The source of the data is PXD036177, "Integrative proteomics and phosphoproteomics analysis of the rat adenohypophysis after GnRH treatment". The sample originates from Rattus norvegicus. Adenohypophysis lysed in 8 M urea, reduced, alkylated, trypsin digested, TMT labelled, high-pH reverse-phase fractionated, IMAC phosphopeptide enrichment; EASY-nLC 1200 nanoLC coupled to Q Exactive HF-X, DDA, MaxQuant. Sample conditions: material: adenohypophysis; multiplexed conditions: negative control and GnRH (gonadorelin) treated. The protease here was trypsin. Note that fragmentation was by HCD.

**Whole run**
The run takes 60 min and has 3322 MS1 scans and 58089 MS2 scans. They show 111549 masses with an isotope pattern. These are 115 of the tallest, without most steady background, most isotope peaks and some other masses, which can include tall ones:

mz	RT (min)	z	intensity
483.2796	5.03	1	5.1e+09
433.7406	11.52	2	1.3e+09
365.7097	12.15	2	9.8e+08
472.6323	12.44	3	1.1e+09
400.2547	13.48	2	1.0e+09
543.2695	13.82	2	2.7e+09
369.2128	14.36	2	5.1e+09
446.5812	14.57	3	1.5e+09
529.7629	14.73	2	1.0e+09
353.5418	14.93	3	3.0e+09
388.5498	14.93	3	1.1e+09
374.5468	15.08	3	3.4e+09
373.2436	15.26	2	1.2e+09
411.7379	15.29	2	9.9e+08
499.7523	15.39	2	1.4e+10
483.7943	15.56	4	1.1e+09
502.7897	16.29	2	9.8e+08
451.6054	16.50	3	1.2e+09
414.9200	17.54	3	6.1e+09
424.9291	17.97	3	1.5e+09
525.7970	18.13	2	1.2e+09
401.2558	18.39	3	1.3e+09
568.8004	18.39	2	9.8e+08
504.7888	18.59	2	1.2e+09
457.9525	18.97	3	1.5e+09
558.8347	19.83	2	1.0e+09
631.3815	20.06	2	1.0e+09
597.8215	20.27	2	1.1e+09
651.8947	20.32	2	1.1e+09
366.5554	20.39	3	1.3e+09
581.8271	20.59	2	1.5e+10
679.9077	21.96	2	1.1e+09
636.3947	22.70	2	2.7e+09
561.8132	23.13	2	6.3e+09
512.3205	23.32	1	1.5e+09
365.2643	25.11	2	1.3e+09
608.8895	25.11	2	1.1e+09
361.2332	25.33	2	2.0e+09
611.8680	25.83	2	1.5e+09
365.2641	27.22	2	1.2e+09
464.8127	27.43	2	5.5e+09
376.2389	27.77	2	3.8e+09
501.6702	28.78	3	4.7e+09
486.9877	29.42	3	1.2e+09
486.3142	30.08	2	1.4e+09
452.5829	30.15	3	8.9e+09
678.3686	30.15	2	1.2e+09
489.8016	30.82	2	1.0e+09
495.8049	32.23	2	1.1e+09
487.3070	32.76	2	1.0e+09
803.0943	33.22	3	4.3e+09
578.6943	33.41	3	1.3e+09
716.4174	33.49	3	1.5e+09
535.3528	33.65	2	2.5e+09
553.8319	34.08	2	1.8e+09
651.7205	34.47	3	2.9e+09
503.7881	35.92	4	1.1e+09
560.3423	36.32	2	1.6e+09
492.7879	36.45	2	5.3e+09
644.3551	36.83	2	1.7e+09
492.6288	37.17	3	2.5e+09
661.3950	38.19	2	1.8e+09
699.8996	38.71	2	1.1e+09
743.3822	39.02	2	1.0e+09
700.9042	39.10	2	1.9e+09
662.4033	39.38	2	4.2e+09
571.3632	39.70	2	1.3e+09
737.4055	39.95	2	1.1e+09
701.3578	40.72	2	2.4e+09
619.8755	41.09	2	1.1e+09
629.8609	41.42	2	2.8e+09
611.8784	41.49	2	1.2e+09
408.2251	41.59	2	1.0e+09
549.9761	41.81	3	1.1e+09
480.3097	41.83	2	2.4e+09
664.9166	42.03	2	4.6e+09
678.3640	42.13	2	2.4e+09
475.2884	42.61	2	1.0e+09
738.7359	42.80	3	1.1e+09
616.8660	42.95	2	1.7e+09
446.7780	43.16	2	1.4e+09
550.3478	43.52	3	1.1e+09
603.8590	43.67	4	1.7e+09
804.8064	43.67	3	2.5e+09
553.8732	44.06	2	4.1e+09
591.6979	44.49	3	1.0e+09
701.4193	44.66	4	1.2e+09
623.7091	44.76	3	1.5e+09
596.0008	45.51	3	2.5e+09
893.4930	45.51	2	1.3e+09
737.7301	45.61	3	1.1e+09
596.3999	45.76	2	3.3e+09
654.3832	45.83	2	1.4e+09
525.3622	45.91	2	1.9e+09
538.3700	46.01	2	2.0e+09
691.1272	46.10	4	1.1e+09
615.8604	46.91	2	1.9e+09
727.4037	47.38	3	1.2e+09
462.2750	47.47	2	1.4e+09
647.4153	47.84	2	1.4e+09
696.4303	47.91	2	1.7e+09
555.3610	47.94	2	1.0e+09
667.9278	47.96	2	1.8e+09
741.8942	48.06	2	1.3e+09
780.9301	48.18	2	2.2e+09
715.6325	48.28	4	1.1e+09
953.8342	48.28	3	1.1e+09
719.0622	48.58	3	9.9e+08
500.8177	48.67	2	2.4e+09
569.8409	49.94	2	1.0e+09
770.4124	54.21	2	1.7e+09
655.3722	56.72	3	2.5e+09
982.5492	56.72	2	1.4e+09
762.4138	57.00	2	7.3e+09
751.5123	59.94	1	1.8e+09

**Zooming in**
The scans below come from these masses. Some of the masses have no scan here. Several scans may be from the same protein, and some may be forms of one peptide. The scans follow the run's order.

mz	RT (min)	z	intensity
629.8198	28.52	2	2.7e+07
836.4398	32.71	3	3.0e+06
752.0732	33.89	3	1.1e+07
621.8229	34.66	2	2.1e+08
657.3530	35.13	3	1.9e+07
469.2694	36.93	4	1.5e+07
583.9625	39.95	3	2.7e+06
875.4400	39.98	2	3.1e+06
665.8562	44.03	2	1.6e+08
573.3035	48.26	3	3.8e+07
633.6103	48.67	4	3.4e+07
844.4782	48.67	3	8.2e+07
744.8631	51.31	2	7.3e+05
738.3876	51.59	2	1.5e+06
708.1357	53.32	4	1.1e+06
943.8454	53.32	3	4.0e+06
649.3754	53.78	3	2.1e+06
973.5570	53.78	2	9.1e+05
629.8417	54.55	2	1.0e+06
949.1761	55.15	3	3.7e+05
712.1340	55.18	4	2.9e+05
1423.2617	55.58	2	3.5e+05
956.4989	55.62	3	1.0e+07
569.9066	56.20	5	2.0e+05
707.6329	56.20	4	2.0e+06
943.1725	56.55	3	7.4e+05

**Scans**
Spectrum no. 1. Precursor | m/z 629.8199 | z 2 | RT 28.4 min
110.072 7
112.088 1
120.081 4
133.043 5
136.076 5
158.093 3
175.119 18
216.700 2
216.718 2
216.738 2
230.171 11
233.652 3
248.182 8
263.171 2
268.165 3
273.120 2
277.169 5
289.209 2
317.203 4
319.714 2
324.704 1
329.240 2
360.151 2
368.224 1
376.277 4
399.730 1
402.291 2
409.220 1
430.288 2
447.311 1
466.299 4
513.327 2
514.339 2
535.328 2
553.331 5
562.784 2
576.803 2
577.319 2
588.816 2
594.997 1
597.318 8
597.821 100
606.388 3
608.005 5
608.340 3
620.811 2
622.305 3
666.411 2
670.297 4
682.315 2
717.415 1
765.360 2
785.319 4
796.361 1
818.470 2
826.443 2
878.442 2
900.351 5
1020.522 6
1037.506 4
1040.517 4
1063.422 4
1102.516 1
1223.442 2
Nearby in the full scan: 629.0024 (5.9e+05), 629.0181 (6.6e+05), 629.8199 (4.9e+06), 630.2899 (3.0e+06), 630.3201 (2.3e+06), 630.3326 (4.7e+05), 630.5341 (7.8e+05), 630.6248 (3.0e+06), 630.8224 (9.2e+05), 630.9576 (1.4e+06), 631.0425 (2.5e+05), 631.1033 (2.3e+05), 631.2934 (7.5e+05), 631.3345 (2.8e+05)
Ions assigned:
* 175.119 = y1 +R
* 682.315 = y6
* 317.203 = b1 +[TMT6plex]-S
* 430.288 = b2 +L
* 577.319 = b3 +M[Oxidation]
* 158.093 = y1-17
* 273.120 = y2-17
* 360.151 = y3-17
* 878.442 = y8-64
* 513.327 = b3-64
* 717.415 = b5-64
* 1020.522 = b8-64
* 289.209 = a1
* 402.291 = a2
* 597.821 = p-64^2
* 620.811 = p-18^2
* 112.088 = imm(R-17)
* 120.081 = imm(F)
* 230.171 = whole tag
Peptide call: [TMT6plex]-SLM[Oxidation]FGTSDR - 50%; or anything else - 50%

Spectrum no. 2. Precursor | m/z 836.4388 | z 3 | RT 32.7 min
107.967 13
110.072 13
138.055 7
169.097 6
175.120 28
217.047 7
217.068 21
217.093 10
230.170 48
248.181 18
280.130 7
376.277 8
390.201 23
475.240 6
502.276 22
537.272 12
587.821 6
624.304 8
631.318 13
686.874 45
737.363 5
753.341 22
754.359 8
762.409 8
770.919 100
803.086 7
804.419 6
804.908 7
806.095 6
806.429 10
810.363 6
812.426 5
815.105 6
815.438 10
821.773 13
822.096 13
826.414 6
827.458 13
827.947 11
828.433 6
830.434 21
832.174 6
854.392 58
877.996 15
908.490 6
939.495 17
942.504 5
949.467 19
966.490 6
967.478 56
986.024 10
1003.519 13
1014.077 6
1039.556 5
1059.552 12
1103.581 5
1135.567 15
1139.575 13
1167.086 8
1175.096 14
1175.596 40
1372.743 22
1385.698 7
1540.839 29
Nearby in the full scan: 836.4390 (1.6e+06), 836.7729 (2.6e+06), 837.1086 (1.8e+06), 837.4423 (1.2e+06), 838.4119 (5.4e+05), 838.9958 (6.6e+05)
Ions assigned:
* 175.120 = y1 +R
* 502.276 = y4 +AQQ
* 631.318 = y5 +E
* 587.821 = y8^2 +GK[TMT6plex]E
* 1372.743 = y10 +PT
* 686.874 = y10^2
* 1540.839 = y12 +PA
* 770.919 = y12^2
* 827.458 = y13^2 +I
* 877.996 = y14^2 +T
* 942.504 = y15^2 +E
* 986.024 = y16^2 +S
* 1059.552 = y17^2 +F
* 390.201 = b1 +[TMT6plex]-C[Carbamidomethyl]
* 537.272 = b2 +F
* 624.304 = b3 +S
* 753.341 = b4 +E
* 854.392 = b5 +T
* 967.478 = b6 +I
* 1135.567 = b8 +PA
* 1003.519 = b14^2
* 1167.086 = b17^2 +AQQ
* 762.409 = y12-17^2
* 949.467 = b6-18
* 830.434 = p-18^3
* 169.097 = PA internal
* 230.170 = whole tag
Peptide call: [TMT6plex]-C[Carbamidomethyl]FSETIPAPTGK[TMT6plex]EEAQQR - 99%

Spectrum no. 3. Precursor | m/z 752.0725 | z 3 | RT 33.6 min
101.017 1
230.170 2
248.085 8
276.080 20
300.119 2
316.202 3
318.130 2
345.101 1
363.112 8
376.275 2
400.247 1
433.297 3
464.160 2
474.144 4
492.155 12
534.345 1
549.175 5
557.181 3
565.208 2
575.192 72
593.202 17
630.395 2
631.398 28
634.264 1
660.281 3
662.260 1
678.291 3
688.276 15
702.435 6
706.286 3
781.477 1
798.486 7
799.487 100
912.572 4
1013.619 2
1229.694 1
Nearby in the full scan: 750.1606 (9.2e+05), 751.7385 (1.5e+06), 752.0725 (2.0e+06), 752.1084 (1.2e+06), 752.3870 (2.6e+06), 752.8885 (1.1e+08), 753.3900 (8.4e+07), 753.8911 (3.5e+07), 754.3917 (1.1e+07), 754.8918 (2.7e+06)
Ions assigned:
* 376.275 = y1 +K[TMT6plex]
* 433.297 = y2 +G
* 534.345 = y3 +T
* 631.398 = y4 +P
* 316.202 = y4^2
* 702.435 = y5 +A
* 799.487 = y6 +P
* 400.247 = y6^2
* 912.572 = y7 +I
* 1013.619 = y8 +T
* 1229.694 = y10 +SE
* 781.477 = y6-18
* 300.119 = SET-18 internal
* 318.130 = SET internal
* 230.170 = whole tag
Peptide call: [TMT6plex]-AQAAFC[Carbamidomethyl]FSETIPAPTGK[TMT6plex] - 99%

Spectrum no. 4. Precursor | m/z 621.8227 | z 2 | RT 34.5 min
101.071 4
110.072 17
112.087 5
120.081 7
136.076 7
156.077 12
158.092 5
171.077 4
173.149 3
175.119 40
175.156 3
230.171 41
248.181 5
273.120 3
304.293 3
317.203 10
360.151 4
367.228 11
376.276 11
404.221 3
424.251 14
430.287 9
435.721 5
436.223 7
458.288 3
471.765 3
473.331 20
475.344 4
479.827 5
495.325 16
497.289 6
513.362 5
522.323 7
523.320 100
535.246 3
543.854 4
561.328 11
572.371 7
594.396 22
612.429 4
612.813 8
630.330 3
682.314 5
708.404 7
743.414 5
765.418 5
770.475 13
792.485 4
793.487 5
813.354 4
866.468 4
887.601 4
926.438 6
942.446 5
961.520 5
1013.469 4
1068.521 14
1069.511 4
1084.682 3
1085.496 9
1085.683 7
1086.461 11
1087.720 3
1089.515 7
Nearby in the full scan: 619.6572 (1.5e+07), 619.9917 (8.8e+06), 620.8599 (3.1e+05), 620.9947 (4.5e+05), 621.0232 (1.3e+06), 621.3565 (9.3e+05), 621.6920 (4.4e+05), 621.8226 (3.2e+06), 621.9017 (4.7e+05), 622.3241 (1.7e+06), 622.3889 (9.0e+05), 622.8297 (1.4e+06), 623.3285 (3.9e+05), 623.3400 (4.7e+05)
Ions assigned:
* 175.119 = y1 +R
* 535.246 = y5
* 682.314 = y6 +F
* 813.354 = y7 +M
* 926.438 = y8 +L
* 317.203 = b1 +[TMT6plex]-S
* 430.287 = b2 +L
* 561.328 = b3 +M
* 708.404 = b4 +F
* 765.418 = b5 +G
* 866.468 = b6 +T
* 1068.521 = b8 +SD
* 158.092 = y1-17
* 273.120 = y2-17
* 360.151 = y3-17
* 612.813 = p-18^2
* 112.087 = imm(R-17)
* 120.081 = imm(F)
* 230.171 = whole tag
Peptide call: [TMT6plex]-SLMFGTSDR - 99%

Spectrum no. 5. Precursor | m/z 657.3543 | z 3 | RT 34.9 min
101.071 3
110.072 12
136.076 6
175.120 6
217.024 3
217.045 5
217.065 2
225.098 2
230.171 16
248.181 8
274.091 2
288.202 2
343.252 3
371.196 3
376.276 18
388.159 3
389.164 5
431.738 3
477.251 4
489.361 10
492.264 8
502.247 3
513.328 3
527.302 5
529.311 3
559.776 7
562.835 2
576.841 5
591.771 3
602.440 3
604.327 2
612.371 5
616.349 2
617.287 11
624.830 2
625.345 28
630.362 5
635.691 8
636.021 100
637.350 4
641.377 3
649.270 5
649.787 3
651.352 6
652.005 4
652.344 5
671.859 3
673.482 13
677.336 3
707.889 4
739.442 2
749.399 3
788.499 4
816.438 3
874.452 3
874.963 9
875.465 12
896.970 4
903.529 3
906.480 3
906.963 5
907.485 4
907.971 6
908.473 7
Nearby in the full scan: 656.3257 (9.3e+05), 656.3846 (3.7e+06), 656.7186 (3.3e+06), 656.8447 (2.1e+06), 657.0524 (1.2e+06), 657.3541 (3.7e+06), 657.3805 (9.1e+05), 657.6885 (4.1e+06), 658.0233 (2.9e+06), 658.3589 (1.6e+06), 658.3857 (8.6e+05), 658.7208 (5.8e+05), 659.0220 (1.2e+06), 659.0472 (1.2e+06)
Ions assigned:
* 376.276 = y1 +K[TMT6plex]
* 489.361 = y2 +L
* 602.440 = y3 +L
* 673.482 = y4 +A
* 788.499 = y5 +D
* 903.529 = y6 +D
* 492.264 = b2 +[TMT6plex]-FD
* 677.336 = b4 +AN
* 591.771 = b8^2
* 651.352 = p-18^3
* 230.171 = whole tag
Peptide call: [TMT6plex]-FDANM[Oxidation]RSDDALLK[TMT6plex] - 99%

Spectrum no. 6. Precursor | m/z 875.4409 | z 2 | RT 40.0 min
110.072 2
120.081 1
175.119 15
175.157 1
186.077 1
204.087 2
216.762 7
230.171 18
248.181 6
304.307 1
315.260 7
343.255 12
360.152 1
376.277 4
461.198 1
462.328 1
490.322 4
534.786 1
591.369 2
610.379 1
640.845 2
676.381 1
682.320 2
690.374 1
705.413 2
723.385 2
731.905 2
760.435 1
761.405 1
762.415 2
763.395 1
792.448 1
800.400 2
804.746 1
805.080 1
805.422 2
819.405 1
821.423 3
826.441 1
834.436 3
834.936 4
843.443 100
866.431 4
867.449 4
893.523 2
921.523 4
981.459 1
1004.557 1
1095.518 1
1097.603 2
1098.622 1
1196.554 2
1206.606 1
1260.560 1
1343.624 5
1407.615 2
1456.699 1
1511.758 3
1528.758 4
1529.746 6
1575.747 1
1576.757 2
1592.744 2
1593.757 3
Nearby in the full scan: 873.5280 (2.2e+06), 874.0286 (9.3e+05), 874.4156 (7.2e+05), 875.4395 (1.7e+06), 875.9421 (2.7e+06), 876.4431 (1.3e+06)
Relative to scan 4, this peptide measures about 507.24 Da heavier. Recurring here: scan 4's y1 and y6. Moved by the same mass: that scan's b8 to 1575.747 (b12 here).
Ions assigned:
* 175.119 = y1 +R
* 682.320 = y6
* 1260.560 = y11
* 1407.615 = y12 +F
* 343.255 = b1 +[TMT6plex]-I
* 490.322 = b2 +F
* 591.369 = b3 +T
* 705.413 = b4 +N
* 792.448 = b5 +S
* 1575.747 = b12
* 360.152 = y3-17
* 461.198 = y4-17
* 315.260 = a1
* 462.328 = a2
* 866.431 = p-18^2
* 120.081 = imm(F)
* 230.171 = whole tag
* 1576.757 = b12 isotope
Peptide call: [TMT6plex]-IFTNSLM[Dioxidation]FGTSDR - 90%

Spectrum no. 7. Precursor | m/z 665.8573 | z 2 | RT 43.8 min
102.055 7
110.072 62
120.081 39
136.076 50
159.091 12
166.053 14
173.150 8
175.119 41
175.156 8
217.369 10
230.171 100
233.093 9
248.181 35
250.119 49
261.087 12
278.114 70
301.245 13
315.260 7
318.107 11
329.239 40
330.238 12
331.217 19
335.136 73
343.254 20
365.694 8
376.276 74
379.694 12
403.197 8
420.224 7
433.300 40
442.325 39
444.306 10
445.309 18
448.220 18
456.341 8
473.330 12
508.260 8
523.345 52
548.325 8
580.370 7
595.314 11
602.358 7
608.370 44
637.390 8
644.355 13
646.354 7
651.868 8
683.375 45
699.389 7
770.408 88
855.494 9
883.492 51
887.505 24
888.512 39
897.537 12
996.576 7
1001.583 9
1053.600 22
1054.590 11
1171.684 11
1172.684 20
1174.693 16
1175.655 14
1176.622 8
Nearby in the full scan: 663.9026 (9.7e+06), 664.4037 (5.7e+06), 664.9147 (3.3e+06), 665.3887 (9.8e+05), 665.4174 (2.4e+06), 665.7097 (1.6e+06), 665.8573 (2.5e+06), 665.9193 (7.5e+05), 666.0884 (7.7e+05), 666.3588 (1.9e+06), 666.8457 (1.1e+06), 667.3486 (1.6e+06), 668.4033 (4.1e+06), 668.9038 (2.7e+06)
Ions assigned:
* 376.276 = y1 +K[TMT6plex]
* 523.345 = y2 +F
* 683.375 = y3 +C[Carbamidomethyl]
* 770.408 = y4 +S
* 883.492 = y5 +L
* 996.576 = y6 +L
* 1053.600 = y7 +G
* 278.114 = b2 +NY
* 335.136 = b3 +G
* 448.220 = b4 +L
* 261.087 = b2-17
* 318.107 = b3-17
* 250.119 = a2
* 420.224 = a4
* 120.081 = imm(F)
* 136.076 = imm(Y)
* 230.171 = whole tag
Peptide call: NYGLLSC[Carbamidomethyl]FK[TMT6plex] - 99%

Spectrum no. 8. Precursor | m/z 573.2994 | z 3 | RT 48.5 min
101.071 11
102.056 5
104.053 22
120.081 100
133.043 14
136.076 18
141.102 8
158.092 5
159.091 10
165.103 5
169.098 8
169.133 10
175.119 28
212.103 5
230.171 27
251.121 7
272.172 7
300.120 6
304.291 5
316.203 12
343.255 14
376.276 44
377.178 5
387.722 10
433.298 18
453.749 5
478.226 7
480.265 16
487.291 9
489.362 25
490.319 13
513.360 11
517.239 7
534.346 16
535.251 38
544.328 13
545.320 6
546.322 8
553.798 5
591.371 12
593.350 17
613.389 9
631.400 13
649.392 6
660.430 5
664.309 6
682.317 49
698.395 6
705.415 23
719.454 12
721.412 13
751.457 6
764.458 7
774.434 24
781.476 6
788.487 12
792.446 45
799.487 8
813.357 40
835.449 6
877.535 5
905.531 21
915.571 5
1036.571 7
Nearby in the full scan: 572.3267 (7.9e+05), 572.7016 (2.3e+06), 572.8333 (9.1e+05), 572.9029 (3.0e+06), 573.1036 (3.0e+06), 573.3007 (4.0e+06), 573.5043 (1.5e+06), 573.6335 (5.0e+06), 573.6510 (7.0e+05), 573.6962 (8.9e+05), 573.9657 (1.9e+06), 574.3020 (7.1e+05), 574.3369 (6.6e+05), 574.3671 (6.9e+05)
Against scan 6, this peptide measures about 31.99 Da lighter. Shared peaks include scan 6's b1, b2, b3, b4, b5, y1 and y6.
Ions assigned:
* 175.119 = y1 +R
* 377.178 = y3 +SD
* 478.226 = y4 +T
* 535.251 = y5 +G
* 682.317 = y6 +F
* 813.357 = y7 +M
* 343.255 = b1 +[TMT6plex]-I
* 490.319 = b2 +F
* 591.371 = b3 +T
* 705.415 = b4 +N
* 792.446 = b5 +S
* 905.531 = b6 +L
* 1036.571 = b7 +M
* 158.092 = y1-17
* 517.239 = y5-18
* 664.309 = y6-18
* 774.434 = b5-18
* 877.535 = a6
* 104.053 = imm(M)
* 120.081 = imm(F)
* 230.171 = whole tag
Peptide call: [TMT6plex]-IFTNSLMFGTSDR - 99%
Apparently also in the isolation window: [TMT6plex]-YSIQNAQAAFC[Carbamidomethyl]FSETIPAPTGK[TMT6plex] (5+), giving y1 376.276, y2 433.298, b2 480.265, y3 534.346, b3 593.350, y4 631.400, b4 721.412, y6 799.487, b5 835.449

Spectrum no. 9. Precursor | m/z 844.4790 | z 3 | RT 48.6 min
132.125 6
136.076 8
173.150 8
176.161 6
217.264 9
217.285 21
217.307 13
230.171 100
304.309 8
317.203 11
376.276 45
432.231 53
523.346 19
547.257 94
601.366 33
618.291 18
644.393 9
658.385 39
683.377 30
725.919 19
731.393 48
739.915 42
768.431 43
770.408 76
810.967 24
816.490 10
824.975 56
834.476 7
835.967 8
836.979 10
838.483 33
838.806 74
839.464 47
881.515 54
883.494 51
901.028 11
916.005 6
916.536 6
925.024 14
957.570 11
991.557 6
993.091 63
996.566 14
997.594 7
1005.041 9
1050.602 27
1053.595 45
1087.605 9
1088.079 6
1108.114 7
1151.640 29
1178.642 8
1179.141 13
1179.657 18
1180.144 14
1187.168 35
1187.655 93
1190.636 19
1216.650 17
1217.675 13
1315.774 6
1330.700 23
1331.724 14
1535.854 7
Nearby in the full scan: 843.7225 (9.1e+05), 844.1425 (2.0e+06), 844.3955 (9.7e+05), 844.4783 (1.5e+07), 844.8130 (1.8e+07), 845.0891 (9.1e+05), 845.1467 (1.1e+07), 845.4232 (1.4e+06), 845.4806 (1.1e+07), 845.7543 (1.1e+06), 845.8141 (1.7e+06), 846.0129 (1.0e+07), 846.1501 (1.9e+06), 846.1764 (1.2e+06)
Relative to scan 7, this peptide measures about 1200.72 Da heavier. Shared peaks include that scan's y1, y2, y3, y4, y5, y6 and y7. Moved by the same mass: that scan's b3 to 1535.854 (b10 here).
Ions assigned:
* 376.276 = y1 +K[TMT6plex]
* 523.346 = y2 +F
* 683.377 = y3 +C[Carbamidomethyl]
* 770.408 = y4 +S
* 883.494 = y5 +L
* 996.566 = y6 +L
* 1053.595 = y7 +G
* 1216.650 = y8 +Y
* 1330.700 = y9 +N
* 901.028 = y11^2 +LK[TMT6plex]
* 957.570 = y12^2 +L
* 993.091 = y13^2 +A
* 1050.602 = y14^2 +D
* 1108.114 = y15^2 +D
* 317.203 = b1 +[TMT6plex]-S
* 432.231 = b2 +D
* 547.257 = b3 +D
* 618.291 = b4 +A
* 601.366 = b7^2 +LLK[TMT6plex]
* 1315.774 = b8 +N
* 658.385 = b8^2
* 739.915 = b9^2 +Y
* 1535.854 = b10 +G
* 768.431 = b10^2
* 824.975 = b11^2 +L
* 881.515 = b12^2 +L
* 925.024 = b13^2 +S
* 1005.041 = b14^2 +C[Carbamidomethyl]
* 835.967 = y10-17^2
* 731.393 = b9-17^2
* 838.483 = p-18^3
* 838.806 = p-17^3
* 136.076 = imm(Y)
* 230.171 = whole tag
Peptide call: [TMT6plex]-SDDALLK[TMT6plex]NYGLLSC[Carbamidomethyl]FK[TMT6plex] - 99%

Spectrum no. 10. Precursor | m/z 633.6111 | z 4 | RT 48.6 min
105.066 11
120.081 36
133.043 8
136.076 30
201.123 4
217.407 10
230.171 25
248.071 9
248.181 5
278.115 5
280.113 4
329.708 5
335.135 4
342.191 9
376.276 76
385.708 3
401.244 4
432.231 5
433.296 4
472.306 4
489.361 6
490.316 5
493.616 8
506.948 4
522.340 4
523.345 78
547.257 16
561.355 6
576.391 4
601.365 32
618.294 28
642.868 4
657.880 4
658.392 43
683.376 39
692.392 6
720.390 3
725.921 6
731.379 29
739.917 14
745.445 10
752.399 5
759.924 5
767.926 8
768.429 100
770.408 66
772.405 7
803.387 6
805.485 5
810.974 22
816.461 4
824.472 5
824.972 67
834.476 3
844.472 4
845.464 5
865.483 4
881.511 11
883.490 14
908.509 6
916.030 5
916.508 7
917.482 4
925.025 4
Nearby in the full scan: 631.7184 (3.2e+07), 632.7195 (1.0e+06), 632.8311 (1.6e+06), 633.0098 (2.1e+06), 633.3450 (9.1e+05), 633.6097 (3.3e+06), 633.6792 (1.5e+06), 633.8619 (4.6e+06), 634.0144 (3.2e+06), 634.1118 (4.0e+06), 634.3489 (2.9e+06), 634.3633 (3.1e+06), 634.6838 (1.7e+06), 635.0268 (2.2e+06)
The same neutral mass as scan 9, at another charge and at about the same time. Shared peaks include that scan's b11^2, b12^2, b13^2, y1, y2, y3, y4 and y5.
Ions assigned:
* 376.276 = y1 +K[TMT6plex]
* 523.345 = y2 +F
* 683.376 = y3 +C[Carbamidomethyl]
* 342.191 = y3^2
* 770.408 = y4 +S
* 385.708 = y4^2
* 883.490 = y5 +L
* 432.231 = b2 +[TMT6plex]-SD
* 547.257 = b3 +D
* 618.294 = b4 +A
* 731.379 = b5 +L
* 601.365 = b7^2 +LK[TMT6plex]
* 658.392 = b8^2 +N
* 739.917 = b9^2 +Y
* 768.429 = b10^2 +G
* 824.972 = b11^2 +L
* 881.511 = b12^2 +L
* 925.025 = b13^2 +S
* 752.399 = y4-18
* 865.483 = y5-18
* 816.461 = b11-17^2
* 916.030 = b13-18^2
* 916.508 = b13-17^2
* 201.123 = LS internal
* 248.071 = SC[Carbamidomethyl] internal
* 278.115 = NY internal
* 335.135 = NYG internal
* 472.306 = K[TMT6plex]N internal
* 692.392 = K[TMT6plex]NYG internal
* 120.081 = imm(F)
* 133.043 = imm(C(cam))
* 136.076 = imm(Y)
* 230.171 = whole tag
Peptide call: [TMT6plex]-SDDALLK[TMT6plex]NYGLLSC[Carbamidomethyl]FK[TMT6plex] - 99%

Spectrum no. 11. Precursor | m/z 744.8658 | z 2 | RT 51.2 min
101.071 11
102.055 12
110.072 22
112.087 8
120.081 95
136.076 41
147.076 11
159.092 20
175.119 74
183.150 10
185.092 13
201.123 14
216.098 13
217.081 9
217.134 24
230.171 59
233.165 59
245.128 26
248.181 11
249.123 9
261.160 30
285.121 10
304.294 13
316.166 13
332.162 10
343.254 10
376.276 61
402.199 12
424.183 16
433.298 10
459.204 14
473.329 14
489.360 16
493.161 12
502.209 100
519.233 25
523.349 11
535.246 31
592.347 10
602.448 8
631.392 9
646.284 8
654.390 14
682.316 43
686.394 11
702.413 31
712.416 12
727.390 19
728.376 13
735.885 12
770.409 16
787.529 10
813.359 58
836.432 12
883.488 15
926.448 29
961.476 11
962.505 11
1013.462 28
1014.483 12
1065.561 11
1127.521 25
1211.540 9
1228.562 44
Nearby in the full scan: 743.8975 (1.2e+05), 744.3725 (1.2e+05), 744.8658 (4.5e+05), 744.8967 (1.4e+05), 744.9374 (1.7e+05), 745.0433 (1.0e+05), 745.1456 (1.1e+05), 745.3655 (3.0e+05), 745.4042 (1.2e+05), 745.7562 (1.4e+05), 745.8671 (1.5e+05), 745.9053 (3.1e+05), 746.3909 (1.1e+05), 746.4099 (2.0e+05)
Compared with scan 8, the neutral mass is about 229.16 Da lighter. Shared peaks include scan 8's y1, y5, y6 and y7. Shifted by that mass: that scan's b2 to 261.160.
Ions assigned:
* 175.119 = y1 +R
* 535.246 = y5
* 682.316 = y6 +F
* 813.359 = y7 +M
* 926.448 = y8 +L
* 1013.462 = y9 +S
* 1127.521 = y10 +N
* 1228.562 = y11 +T
* 261.160 = b2 +IF
* 1211.540 = y11-17
* 233.165 = a2
* 332.162 = SLM internal
* 112.087 = imm(R-17)
* 120.081 = imm(F)
Peptide call: IFTNSLMFGTSDR - 99%

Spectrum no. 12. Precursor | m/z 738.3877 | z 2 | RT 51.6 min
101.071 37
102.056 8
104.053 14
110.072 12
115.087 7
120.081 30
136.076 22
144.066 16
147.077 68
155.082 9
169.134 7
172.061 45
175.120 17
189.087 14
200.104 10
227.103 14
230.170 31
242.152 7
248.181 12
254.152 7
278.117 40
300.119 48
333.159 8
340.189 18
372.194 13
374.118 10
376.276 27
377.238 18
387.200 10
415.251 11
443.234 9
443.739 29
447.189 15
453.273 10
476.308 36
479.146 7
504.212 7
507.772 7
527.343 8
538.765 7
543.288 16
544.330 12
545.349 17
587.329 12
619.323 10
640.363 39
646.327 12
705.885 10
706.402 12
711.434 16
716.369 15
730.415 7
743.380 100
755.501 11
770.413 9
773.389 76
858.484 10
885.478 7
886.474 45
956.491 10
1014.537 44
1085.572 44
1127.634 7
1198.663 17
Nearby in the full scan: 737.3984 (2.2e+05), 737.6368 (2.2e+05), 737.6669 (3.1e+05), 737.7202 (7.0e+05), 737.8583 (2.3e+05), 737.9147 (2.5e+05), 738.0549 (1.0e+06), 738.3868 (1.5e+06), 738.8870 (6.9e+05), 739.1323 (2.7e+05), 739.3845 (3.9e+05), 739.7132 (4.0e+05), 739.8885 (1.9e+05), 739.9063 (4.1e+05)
Ions assigned:
* 147.077 = y1 +Q
* 278.117 = y2 +M
* 587.329 = b3 +[TMT6plex]-DLE
* 716.369 = b4 +E
* 773.389 = b5 +G
* 886.474 = b6 +I
* 1014.537 = b7 +Q
* 1085.572 = b8 +A
* 1198.663 = b9 +L
* 743.380 = y7-17
* 858.484 = a6
* 101.071 = imm(Q)
* 102.056 = imm(E)
* 104.053 = imm(M)
* 230.170 = whole tag
Peptide call: [TMT6plex]-DLEEGIQALMQ - 99%

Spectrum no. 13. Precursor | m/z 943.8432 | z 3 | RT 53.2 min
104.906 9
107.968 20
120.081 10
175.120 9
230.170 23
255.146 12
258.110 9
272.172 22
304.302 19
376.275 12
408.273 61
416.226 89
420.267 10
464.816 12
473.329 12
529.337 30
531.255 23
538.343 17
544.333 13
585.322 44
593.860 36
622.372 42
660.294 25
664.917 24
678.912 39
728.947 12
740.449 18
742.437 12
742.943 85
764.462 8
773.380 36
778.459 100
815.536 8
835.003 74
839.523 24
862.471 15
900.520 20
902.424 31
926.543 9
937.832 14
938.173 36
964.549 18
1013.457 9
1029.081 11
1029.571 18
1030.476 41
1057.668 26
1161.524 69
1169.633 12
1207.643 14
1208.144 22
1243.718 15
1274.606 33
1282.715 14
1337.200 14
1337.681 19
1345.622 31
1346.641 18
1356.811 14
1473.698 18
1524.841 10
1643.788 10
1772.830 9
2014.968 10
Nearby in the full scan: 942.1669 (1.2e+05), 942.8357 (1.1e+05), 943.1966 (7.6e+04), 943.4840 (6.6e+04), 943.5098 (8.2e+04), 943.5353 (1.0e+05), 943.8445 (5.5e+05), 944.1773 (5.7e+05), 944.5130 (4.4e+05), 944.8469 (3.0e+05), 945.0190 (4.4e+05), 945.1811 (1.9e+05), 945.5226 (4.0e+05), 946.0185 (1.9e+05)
Ions assigned:
* 175.120 = y1 +R
* 272.172 = y2 +P
* 416.226 = y4 +GS
* 531.255 = y5 +D
* 660.294 = y6 +E
* 773.380 = y7 +L
* 902.424 = y8 +E
* 1030.476 = y9 +Q
* 1161.524 = y10 +M
* 1274.606 = y11 +L
* 1345.622 = y12 +A
* 1473.698 = y13 +Q
* 1643.788 = y15 +GI
* 1772.830 = y16 +E
* 2014.968 = y18 +LE
* 815.536 = b3 +[TMT6plex]-LK[TMT6plex]D
* 408.273 = b3^2
* 464.816 = b4^2 +L
* 1057.668 = b5 +E
* 529.337 = b5^2
* 593.860 = b6^2 +E
* 1243.718 = b7 +G
* 622.372 = b7^2
* 1356.811 = b8 +I
* 678.912 = b8^2
* 742.943 = b9^2 +Q
* 778.459 = b10^2 +A
* 835.003 = b11^2 +L
* 900.520 = b12^2 +M
* 964.549 = b13^2 +Q
* 1029.081 = b14^2 +E
* 1207.643 = b17^2 +LED
* 255.146 = y2-17
* 1013.457 = y9-17
* 937.832 = p-18^3
* 938.173 = p-17^3
* 258.110 = QE internal
* 230.170 = whole tag
* 1208.144 = b17^2 isotope
Peptide call: [TMT6plex]-LK[TMT6plex]DLEEGIQALMQELEDGSPR - 99%

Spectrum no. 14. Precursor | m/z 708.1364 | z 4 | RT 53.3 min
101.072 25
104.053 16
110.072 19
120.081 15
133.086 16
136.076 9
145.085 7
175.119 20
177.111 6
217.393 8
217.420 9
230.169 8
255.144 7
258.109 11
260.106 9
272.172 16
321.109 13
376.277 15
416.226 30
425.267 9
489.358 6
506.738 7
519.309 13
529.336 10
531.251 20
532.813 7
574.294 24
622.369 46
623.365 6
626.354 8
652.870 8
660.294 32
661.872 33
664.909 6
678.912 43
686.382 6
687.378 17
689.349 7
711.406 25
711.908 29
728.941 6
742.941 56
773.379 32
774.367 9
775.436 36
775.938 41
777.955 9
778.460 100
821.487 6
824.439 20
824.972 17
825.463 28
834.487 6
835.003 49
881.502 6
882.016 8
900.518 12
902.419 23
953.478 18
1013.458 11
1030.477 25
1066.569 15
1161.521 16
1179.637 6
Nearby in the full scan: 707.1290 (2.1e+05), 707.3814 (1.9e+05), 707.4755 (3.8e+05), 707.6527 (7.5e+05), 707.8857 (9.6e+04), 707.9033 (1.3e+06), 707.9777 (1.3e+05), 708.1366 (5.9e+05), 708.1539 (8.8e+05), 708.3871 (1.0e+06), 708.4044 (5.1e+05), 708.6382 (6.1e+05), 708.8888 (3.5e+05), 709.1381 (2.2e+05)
Same neutral mass as scan 13, in a different charge state and at about the same time. Recurring here: scan 13's y2, y4, y5, y6, y7, y8, y9 and y10.
Ions assigned:
* 175.119 = y1 +R
* 272.172 = y2 +P
* 416.226 = y4 +GS
* 531.251 = y5 +D
* 660.294 = y6 +E
* 773.379 = y7 +L
* 902.419 = y8 +E
* 1030.477 = y9 +Q
* 1161.521 = y10 +M
* 529.336 = b5^2
* 622.369 = b7^2 +EG
* 678.912 = b8^2 +I
* 742.941 = b9^2 +Q
* 778.460 = b10^2 +A
* 835.003 = b11^2 +L
* 900.518 = b12^2 +M
* 255.144 = y2-17
* 1013.458 = y9-17
* 506.738 = y9-18^2
* 258.109 = QE internal
* 260.106 = MQ internal
* 101.072 = imm(Q)
* 104.053 = imm(M)
* 230.169 = whole tag
Peptide call: [TMT6plex]-LK[TMT6plex]DLEEGIQALMQELEDGSPR - 99%

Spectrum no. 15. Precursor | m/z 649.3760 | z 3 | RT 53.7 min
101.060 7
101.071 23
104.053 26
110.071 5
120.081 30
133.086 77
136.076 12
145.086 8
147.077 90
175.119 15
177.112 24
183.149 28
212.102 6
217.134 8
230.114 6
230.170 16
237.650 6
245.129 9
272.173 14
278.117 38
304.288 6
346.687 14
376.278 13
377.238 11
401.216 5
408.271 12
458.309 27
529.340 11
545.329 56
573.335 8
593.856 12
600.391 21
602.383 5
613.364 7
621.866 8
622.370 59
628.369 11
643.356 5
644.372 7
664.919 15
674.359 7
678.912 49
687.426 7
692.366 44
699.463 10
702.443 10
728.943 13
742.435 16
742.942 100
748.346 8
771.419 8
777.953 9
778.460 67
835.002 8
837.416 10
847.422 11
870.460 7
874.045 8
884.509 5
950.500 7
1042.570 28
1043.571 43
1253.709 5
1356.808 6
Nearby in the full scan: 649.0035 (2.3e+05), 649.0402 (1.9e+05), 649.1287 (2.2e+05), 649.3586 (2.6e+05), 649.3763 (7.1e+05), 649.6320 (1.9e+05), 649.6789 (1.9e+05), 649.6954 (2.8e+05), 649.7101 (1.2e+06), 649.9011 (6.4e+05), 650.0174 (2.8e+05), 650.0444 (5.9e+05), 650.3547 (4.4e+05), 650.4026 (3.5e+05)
Compared with scan 12, the neutral mass is about 470.35 Da heavier. Recurring here: scan 12's y1 and y2. Moved by the same mass: scan 12's b6 to 1356.808 (b8 here).
Ions assigned:
* 147.077 = y1 +Q
* 278.117 = y2 +M
* 408.271 = b3^2 +[TMT6plex]-LK[TMT6plex]D
* 529.340 = b5^2 +LE
* 593.856 = b6^2 +E
* 622.370 = b7^2 +G
* 1356.808 = b8 +I
* 678.912 = b8^2
* 742.942 = b9^2 +Q
* 778.460 = b10^2 +A
* 835.002 = b11^2 +L
* 613.364 = b7-18^2
* 101.071 = imm(Q)
* 104.053 = imm(M)
* 230.170 = whole tag
Peptide call: [TMT6plex]-LK[TMT6plex]DLEEGIQALMQ - 99%

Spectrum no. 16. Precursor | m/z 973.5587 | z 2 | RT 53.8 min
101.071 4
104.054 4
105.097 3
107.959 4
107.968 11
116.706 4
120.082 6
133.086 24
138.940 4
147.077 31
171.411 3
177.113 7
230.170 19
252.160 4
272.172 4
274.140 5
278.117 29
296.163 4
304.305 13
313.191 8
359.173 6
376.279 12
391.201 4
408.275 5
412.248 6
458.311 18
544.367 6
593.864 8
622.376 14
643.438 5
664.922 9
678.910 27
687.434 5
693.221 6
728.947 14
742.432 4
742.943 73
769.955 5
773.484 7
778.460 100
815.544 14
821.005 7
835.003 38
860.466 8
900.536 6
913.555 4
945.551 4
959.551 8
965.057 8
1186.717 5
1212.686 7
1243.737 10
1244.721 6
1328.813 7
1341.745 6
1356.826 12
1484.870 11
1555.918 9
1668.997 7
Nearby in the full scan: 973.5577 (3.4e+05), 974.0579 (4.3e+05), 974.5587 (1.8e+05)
Same neutral mass as scan 15, at another charge and at about the same time. The peaks in common include scan 15's b7^2, b8, b8^2, b9^2, b10^2, b11^2, y1 and y2.
Ions assigned:
* 147.077 = y1 +Q
* 278.117 = y2 +M
* 391.201 = y3 +L
* 815.544 = b3 +[TMT6plex]-LK[TMT6plex]D
* 1186.717 = b6 +LEE
* 593.864 = b6^2
* 1243.737 = b7 +G
* 622.376 = b7^2
* 1356.826 = b8 +I
* 678.910 = b8^2
* 1484.870 = b9 +Q
* 742.943 = b9^2
* 1555.918 = b10 +A
* 778.460 = b10^2
* 1668.997 = b11 +L
* 835.003 = b11^2
* 900.536 = b12^2 +M
* 769.955 = b10-17^2
* 965.057 = p-17^2
* 313.191 = IQA internal
* 101.071 = imm(Q)
* 104.054 = imm(M)
* 230.170 = whole tag
Peptide call: [TMT6plex]-LK[TMT6plex]DLEEGIQALMQ - 99%

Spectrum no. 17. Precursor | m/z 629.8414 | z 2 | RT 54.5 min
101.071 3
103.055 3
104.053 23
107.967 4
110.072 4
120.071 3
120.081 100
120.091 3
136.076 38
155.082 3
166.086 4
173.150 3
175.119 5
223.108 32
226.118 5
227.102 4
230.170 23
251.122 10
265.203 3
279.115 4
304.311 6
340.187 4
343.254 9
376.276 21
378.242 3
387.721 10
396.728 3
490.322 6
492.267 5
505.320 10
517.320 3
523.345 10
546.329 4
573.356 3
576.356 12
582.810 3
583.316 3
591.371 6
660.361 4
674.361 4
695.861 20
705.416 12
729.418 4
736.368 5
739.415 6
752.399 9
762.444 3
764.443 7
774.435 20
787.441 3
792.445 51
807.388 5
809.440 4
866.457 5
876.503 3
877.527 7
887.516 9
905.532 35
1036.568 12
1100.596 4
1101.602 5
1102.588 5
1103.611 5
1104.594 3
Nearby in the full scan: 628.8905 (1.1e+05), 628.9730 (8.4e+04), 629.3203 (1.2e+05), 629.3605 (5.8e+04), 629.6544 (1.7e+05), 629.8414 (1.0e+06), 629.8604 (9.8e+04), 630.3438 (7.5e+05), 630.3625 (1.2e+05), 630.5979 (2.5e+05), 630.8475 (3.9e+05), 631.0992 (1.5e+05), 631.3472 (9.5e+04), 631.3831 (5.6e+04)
Against scan 8, this peptide measures about 459.21 Da lighter. The peaks in common include scan 8's b1, b2, b3, b4, b5, b6 and b7. Moved by the same mass: scan 8's y6 to 223.108 (y2 here).
Ions assigned:
* 223.108 = y2 +FG
* 343.254 = b1 +[TMT6plex]-I
* 490.322 = b2 +F
* 591.371 = b3 +T
* 705.416 = b4 +N
* 792.445 = b5 +S
* 905.532 = b6 +L
* 1036.568 = b7 +M
* 573.356 = b3-18
* 774.435 = b5-18
* 887.516 = b6-18
* 251.122 = MF-28 internal
* 279.115 = MF internal
* 104.053 = imm(M)
* 120.081 = imm(F)
* 230.170 = whole tag
Peptide call: [TMT6plex]-IFTNSLMFG - 99%

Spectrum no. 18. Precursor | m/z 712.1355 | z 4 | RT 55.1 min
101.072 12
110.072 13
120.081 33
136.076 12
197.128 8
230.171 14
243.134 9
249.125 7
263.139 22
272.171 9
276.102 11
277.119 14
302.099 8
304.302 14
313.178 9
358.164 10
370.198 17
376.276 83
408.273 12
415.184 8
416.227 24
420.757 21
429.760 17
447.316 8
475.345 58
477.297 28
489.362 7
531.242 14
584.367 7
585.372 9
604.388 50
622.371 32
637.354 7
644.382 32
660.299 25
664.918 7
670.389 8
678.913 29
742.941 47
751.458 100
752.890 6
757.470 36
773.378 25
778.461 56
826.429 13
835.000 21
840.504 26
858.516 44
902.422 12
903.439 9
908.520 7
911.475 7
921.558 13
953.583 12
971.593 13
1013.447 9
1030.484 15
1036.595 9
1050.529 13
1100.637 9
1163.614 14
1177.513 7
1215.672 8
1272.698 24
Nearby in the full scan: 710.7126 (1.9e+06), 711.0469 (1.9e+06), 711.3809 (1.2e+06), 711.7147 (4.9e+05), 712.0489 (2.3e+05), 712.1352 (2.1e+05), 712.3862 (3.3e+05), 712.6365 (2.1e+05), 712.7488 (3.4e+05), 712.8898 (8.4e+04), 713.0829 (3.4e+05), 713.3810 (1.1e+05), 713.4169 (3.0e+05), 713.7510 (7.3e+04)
Against scan 14, this peptide measures about 16.00 Da heavier. The peaks in common include scan 14's b10^2, b11^2, y2, y4, y6, y7, y8 and y9. Shifted by that mass, divided by the ion's charge: that scan's b12^2 to 908.520, y10 to 1177.513.
Ions assigned:
* 272.171 = y2 +PR
* 416.227 = y4 +GS
* 660.299 = y6 +ED
* 773.378 = y7 +L
* 902.422 = y8 +E
* 1030.484 = y9 +Q
* 1177.513 = y10 +M[Oxidation]
* 408.273 = b3^2 +[TMT6plex]-LK[TMT6plex]D
* 622.371 = b7^2
* 678.913 = b8^2 +I
* 742.941 = b9^2 +Q
* 778.461 = b10^2 +A
* 835.000 = b11^2 +L
* 908.520 = b12^2 +M[Oxidation]
* 1013.447 = y9-17
* 670.389 = b8-17^2
* 302.099 = EDG internal
* 358.164 = DLE internal
* 415.184 = LEDG internal
* 101.072 = imm(Q)
* 230.171 = whole tag
Peptide call: [TMT6plex]-LK[TMT6plex]DLEEGIQALM[Oxidation]QELEDGSPR - 99%

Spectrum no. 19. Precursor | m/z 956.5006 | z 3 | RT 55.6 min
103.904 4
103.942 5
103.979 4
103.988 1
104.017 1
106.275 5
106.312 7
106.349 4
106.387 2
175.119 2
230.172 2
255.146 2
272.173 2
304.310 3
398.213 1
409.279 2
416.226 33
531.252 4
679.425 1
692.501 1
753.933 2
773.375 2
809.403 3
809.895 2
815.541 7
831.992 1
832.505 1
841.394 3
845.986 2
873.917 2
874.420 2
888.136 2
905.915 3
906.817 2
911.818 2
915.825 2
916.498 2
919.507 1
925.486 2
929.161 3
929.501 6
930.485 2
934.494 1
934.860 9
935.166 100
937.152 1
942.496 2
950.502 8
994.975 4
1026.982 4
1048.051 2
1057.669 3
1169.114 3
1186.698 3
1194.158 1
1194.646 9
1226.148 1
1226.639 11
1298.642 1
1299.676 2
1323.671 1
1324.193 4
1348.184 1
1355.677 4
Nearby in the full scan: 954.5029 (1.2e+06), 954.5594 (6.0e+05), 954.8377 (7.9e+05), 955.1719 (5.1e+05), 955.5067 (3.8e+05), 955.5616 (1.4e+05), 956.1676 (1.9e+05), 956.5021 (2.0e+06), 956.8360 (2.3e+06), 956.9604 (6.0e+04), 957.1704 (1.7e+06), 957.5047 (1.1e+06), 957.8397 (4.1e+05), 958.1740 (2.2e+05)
Ions assigned: -
Peptide call: no peptide assigned

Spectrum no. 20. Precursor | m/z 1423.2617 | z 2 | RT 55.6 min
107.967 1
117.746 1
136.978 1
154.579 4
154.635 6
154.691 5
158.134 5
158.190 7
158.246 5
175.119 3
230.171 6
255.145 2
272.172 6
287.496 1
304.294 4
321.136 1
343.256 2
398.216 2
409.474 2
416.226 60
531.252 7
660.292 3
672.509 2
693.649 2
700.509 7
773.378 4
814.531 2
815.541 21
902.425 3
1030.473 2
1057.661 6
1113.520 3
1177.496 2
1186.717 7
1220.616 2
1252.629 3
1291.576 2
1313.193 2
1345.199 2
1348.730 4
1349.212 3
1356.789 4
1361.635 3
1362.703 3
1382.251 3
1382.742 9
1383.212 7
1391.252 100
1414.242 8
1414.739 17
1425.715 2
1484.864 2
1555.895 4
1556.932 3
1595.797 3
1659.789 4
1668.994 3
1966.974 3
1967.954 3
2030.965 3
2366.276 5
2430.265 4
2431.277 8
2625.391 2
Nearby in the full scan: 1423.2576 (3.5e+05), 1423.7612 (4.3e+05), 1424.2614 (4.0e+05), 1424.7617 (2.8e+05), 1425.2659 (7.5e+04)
The same neutral mass as scan 18, at another charge and at about the same time. Recurring here: that scan's y2, y4, y6, y7, y8, y9 and y10.
Ions assigned:
* 175.119 = y1 +R
* 272.172 = y2 +P
* 416.226 = y4 +GS
* 531.252 = y5 +D
* 660.292 = y6 +E
* 773.378 = y7 +L
* 902.425 = y8 +E
* 1030.473 = y9 +Q
* 1177.496 = y10 +M[Oxidation]
* 1361.635 = y12 +AL
* 1659.789 = y15 +GIQ
* 2030.965 = y18 +LEE
* 343.256 = b1 +[TMT6plex]-L
* 700.509 = b2 +K[TMT6plex]
* 815.541 = b3 +D
* 1057.661 = b5 +LE
* 1186.717 = b6 +E
* 1356.789 = b8 +GI
* 1484.864 = b9 +Q
* 1555.895 = b10 +A
* 1668.994 = b11 +L
* 2430.265 = b17
* 255.145 = y2-17
* 398.216 = y4-18
* 1113.520 = y10-64
* 1595.797 = y15-64
* 1966.974 = y18-64
* 2366.276 = b17-64
* 672.509 = a2
* 1391.252 = p-64^2
* 1414.242 = p-18^2
* 1414.739 = p-17^2
* 230.171 = whole tag
* 2431.277 = b17 isotope
Peptide call: [TMT6plex]-LK[TMT6plex]DLEEGIQALM[Oxidation]QELEDGSPR - 99%

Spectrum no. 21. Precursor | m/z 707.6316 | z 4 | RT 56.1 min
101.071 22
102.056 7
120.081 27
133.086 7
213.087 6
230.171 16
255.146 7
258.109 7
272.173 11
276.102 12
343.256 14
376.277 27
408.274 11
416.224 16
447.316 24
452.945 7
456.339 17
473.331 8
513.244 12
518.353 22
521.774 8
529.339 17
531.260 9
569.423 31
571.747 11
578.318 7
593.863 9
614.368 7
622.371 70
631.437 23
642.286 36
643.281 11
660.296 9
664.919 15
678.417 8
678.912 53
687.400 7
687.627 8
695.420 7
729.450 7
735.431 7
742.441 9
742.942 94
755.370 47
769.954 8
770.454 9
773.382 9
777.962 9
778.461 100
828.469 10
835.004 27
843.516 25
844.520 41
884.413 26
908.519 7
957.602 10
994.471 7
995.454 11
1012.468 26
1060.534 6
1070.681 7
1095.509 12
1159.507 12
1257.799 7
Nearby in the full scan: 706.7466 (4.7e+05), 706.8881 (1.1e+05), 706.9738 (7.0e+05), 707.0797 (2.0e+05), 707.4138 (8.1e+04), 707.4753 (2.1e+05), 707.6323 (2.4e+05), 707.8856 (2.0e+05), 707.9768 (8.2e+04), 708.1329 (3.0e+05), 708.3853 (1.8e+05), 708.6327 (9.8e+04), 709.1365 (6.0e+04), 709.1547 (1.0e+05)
Ions assigned: -
Peptide call: none found

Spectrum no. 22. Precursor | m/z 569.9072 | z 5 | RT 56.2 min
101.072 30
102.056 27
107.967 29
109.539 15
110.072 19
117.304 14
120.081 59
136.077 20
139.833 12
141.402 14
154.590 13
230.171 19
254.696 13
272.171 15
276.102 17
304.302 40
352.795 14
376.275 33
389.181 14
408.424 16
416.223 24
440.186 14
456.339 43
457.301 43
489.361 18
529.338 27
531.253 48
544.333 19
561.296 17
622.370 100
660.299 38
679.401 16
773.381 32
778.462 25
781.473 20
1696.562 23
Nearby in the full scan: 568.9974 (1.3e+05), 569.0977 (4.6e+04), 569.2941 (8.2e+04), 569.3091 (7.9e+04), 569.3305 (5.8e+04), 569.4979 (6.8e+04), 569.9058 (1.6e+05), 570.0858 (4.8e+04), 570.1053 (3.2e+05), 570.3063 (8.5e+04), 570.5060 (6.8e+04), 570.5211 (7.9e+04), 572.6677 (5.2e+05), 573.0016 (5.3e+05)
Same neutral mass as scan 20, at another charge. The peaks in common include scan 20's y2, y4, y5, y6 and y7.
Ions assigned:
* 272.171 = y2 +PR
* 416.223 = y4 +GS
* 531.253 = y5 +D
* 660.299 = y6 +E
* 773.381 = y7 +L
* 529.338 = b5^2
* 622.370 = b7^2 +EG
* 778.462 = b10^2 +IQA
* 101.072 = imm(Q)
* 102.056 = imm(E)
* 230.171 = whole tag
Peptide call: [TMT6plex]-LK[TMT6plex]DLEEGIQALM[Oxidation]QELEDGSPR - 90%

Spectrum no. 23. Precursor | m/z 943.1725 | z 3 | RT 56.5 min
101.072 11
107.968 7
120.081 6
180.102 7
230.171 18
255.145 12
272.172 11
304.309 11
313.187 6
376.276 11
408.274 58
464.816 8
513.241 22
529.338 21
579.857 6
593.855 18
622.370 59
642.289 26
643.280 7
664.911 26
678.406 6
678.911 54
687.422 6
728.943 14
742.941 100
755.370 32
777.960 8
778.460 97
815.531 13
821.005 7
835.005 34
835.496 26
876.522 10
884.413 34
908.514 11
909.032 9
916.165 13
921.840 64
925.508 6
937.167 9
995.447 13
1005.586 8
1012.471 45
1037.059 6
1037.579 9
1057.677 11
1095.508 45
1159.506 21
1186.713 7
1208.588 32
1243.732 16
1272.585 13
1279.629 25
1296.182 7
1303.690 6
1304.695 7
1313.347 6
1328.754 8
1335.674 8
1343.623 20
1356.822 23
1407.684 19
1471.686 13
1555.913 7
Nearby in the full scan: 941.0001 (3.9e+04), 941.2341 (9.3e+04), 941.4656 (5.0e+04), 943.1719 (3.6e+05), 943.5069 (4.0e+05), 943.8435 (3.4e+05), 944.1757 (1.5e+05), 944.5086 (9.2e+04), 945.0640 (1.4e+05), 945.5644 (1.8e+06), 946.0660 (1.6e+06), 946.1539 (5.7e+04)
Ions assigned:
* 272.172 = y2 +PR
* 513.241 = y5 +DGS[Dehydrated]
* 642.289 = y6 +E
* 755.370 = y7 +L
* 884.413 = y8 +E
* 1012.471 = y9 +Q
* 1159.506 = y10 +M[Oxidation]
* 1272.585 = y11 +L
* 1343.623 = y12 +A
* 1471.686 = y13 +Q
* 815.531 = b3 +[TMT6plex]-LK[TMT6plex]D
* 408.274 = b3^2
* 464.816 = b4^2 +L
* 1057.677 = b5 +E
* 529.338 = b5^2
* 1186.713 = b6 +E
* 593.855 = b6^2
* 1243.732 = b7 +G
* 622.370 = b7^2
* 1356.822 = b8 +I
* 678.911 = b8^2
* 742.941 = b9^2 +Q
* 1555.913 = b10 +A
* 778.460 = b10^2
* 835.005 = b11^2 +L
* 908.514 = b12^2 +M[Oxidation]
* 1037.059 = b14^2 +QE
* 255.145 = y2-17
* 995.447 = y9-17
* 1095.508 = y10-64
* 1208.588 = y11-64
* 1279.629 = y12-64
* 1407.684 = y13-64
* 921.840 = p-64^3
* 937.167 = p-18^3
* 313.187 = IQA internal
* 101.072 = imm(Q)
* 230.171 = whole tag
Peptide call: [TMT6plex]-LK[TMT6plex]DLEEGIQALM[Oxidation]QELEDGS[Dehydrated]PR - 50%; or [TMT6plex]-LK[TMT6plex]DLEEGIQALM[Oxidation]QELED[Dehydrated]GSPR - 40%; or anything else - 10%
The site of the modification is ambiguous.

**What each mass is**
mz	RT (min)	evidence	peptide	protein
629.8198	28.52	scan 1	[TMT6plex]-SLM[Oxidation]FGTSDR (only a guess)	Gh1, if the peptide is right
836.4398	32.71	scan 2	[TMT6plex]-C[Carbamidomethyl]FSETIPAPTGK[TMT6plex]EEAQQR	Gh1
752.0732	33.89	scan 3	[TMT6plex]-AQAAFC[Carbamidomethyl]FSETIPAPTGK[TMT6plex]	Gh1
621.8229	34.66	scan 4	[TMT6plex]-SLMFGTSDR	Gh1
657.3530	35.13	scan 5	[TMT6plex]-FDANM[Oxidation]RSDDALLK[TMT6plex]	Gh1
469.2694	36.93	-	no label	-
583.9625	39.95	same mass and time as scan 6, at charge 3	[TMT6plex]-IFTNSLM[Dioxidation]FGTSDR	Gh1
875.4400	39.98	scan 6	[TMT6plex]-IFTNSLM[Dioxidation]FGTSDR	Gh1
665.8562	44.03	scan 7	NYGLLSC[Carbamidomethyl]FK[TMT6plex]	Gh1
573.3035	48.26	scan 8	[TMT6plex]-IFTNSLMFGTSDR	Gh1
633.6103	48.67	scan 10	[TMT6plex]-SDDALLK[TMT6plex]NYGLLSC[Carbamidomethyl]FK[TMT6plex]	Gh1
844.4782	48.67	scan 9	[TMT6plex]-SDDALLK[TMT6plex]NYGLLSC[Carbamidomethyl]FK[TMT6plex]	Gh1
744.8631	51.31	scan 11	IFTNSLMFGTSDR	Gh1
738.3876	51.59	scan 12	[TMT6plex]-DLEEGIQALMQ	Gh1
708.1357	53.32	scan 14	[TMT6plex]-LK[TMT6plex]DLEEGIQALMQELEDGSPR	Gh1
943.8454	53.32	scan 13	[TMT6plex]-LK[TMT6plex]DLEEGIQALMQELEDGSPR	Gh1
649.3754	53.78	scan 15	[TMT6plex]-LK[TMT6plex]DLEEGIQALMQ	Gh1
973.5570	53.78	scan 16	[TMT6plex]-LK[TMT6plex]DLEEGIQALMQ	Gh1
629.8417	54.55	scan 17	[TMT6plex]-IFTNSLMFG	Gh1
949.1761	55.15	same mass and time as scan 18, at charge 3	[TMT6plex]-LK[TMT6plex]DLEEGIQALM[Oxidation]QELEDGSPR	Gh1
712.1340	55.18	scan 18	[TMT6plex]-LK[TMT6plex]DLEEGIQALM[Oxidation]QELEDGSPR	Gh1
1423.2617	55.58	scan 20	[TMT6plex]-LK[TMT6plex]DLEEGIQALM[Oxidation]QELEDGSPR	Gh1
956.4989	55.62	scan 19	no label	-
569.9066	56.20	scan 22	[TMT6plex]-LK[TMT6plex]DLEEGIQALM[Oxidation]QELEDGSPR	Gh1
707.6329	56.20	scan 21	no label	-
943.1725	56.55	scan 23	[TMT6plex]-LK[TMT6plex]DLEEGIQALM[Oxidation]QELEDGS[Dehydrated]PR (site uncertain)	Gh1

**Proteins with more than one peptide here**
- Scans 2, 3, 4, 5, 6, 7, 8, 9, 10, 11, 12, 13, 14, 15, 16, 17, 18, 20, 22 and 23: 11 peptides of Somatotropin (Gh1, P01244). These scans cover residues 73-95, 121-133, 138-158 and 170-191 of its 216 residues. Scan 1 may belong here too.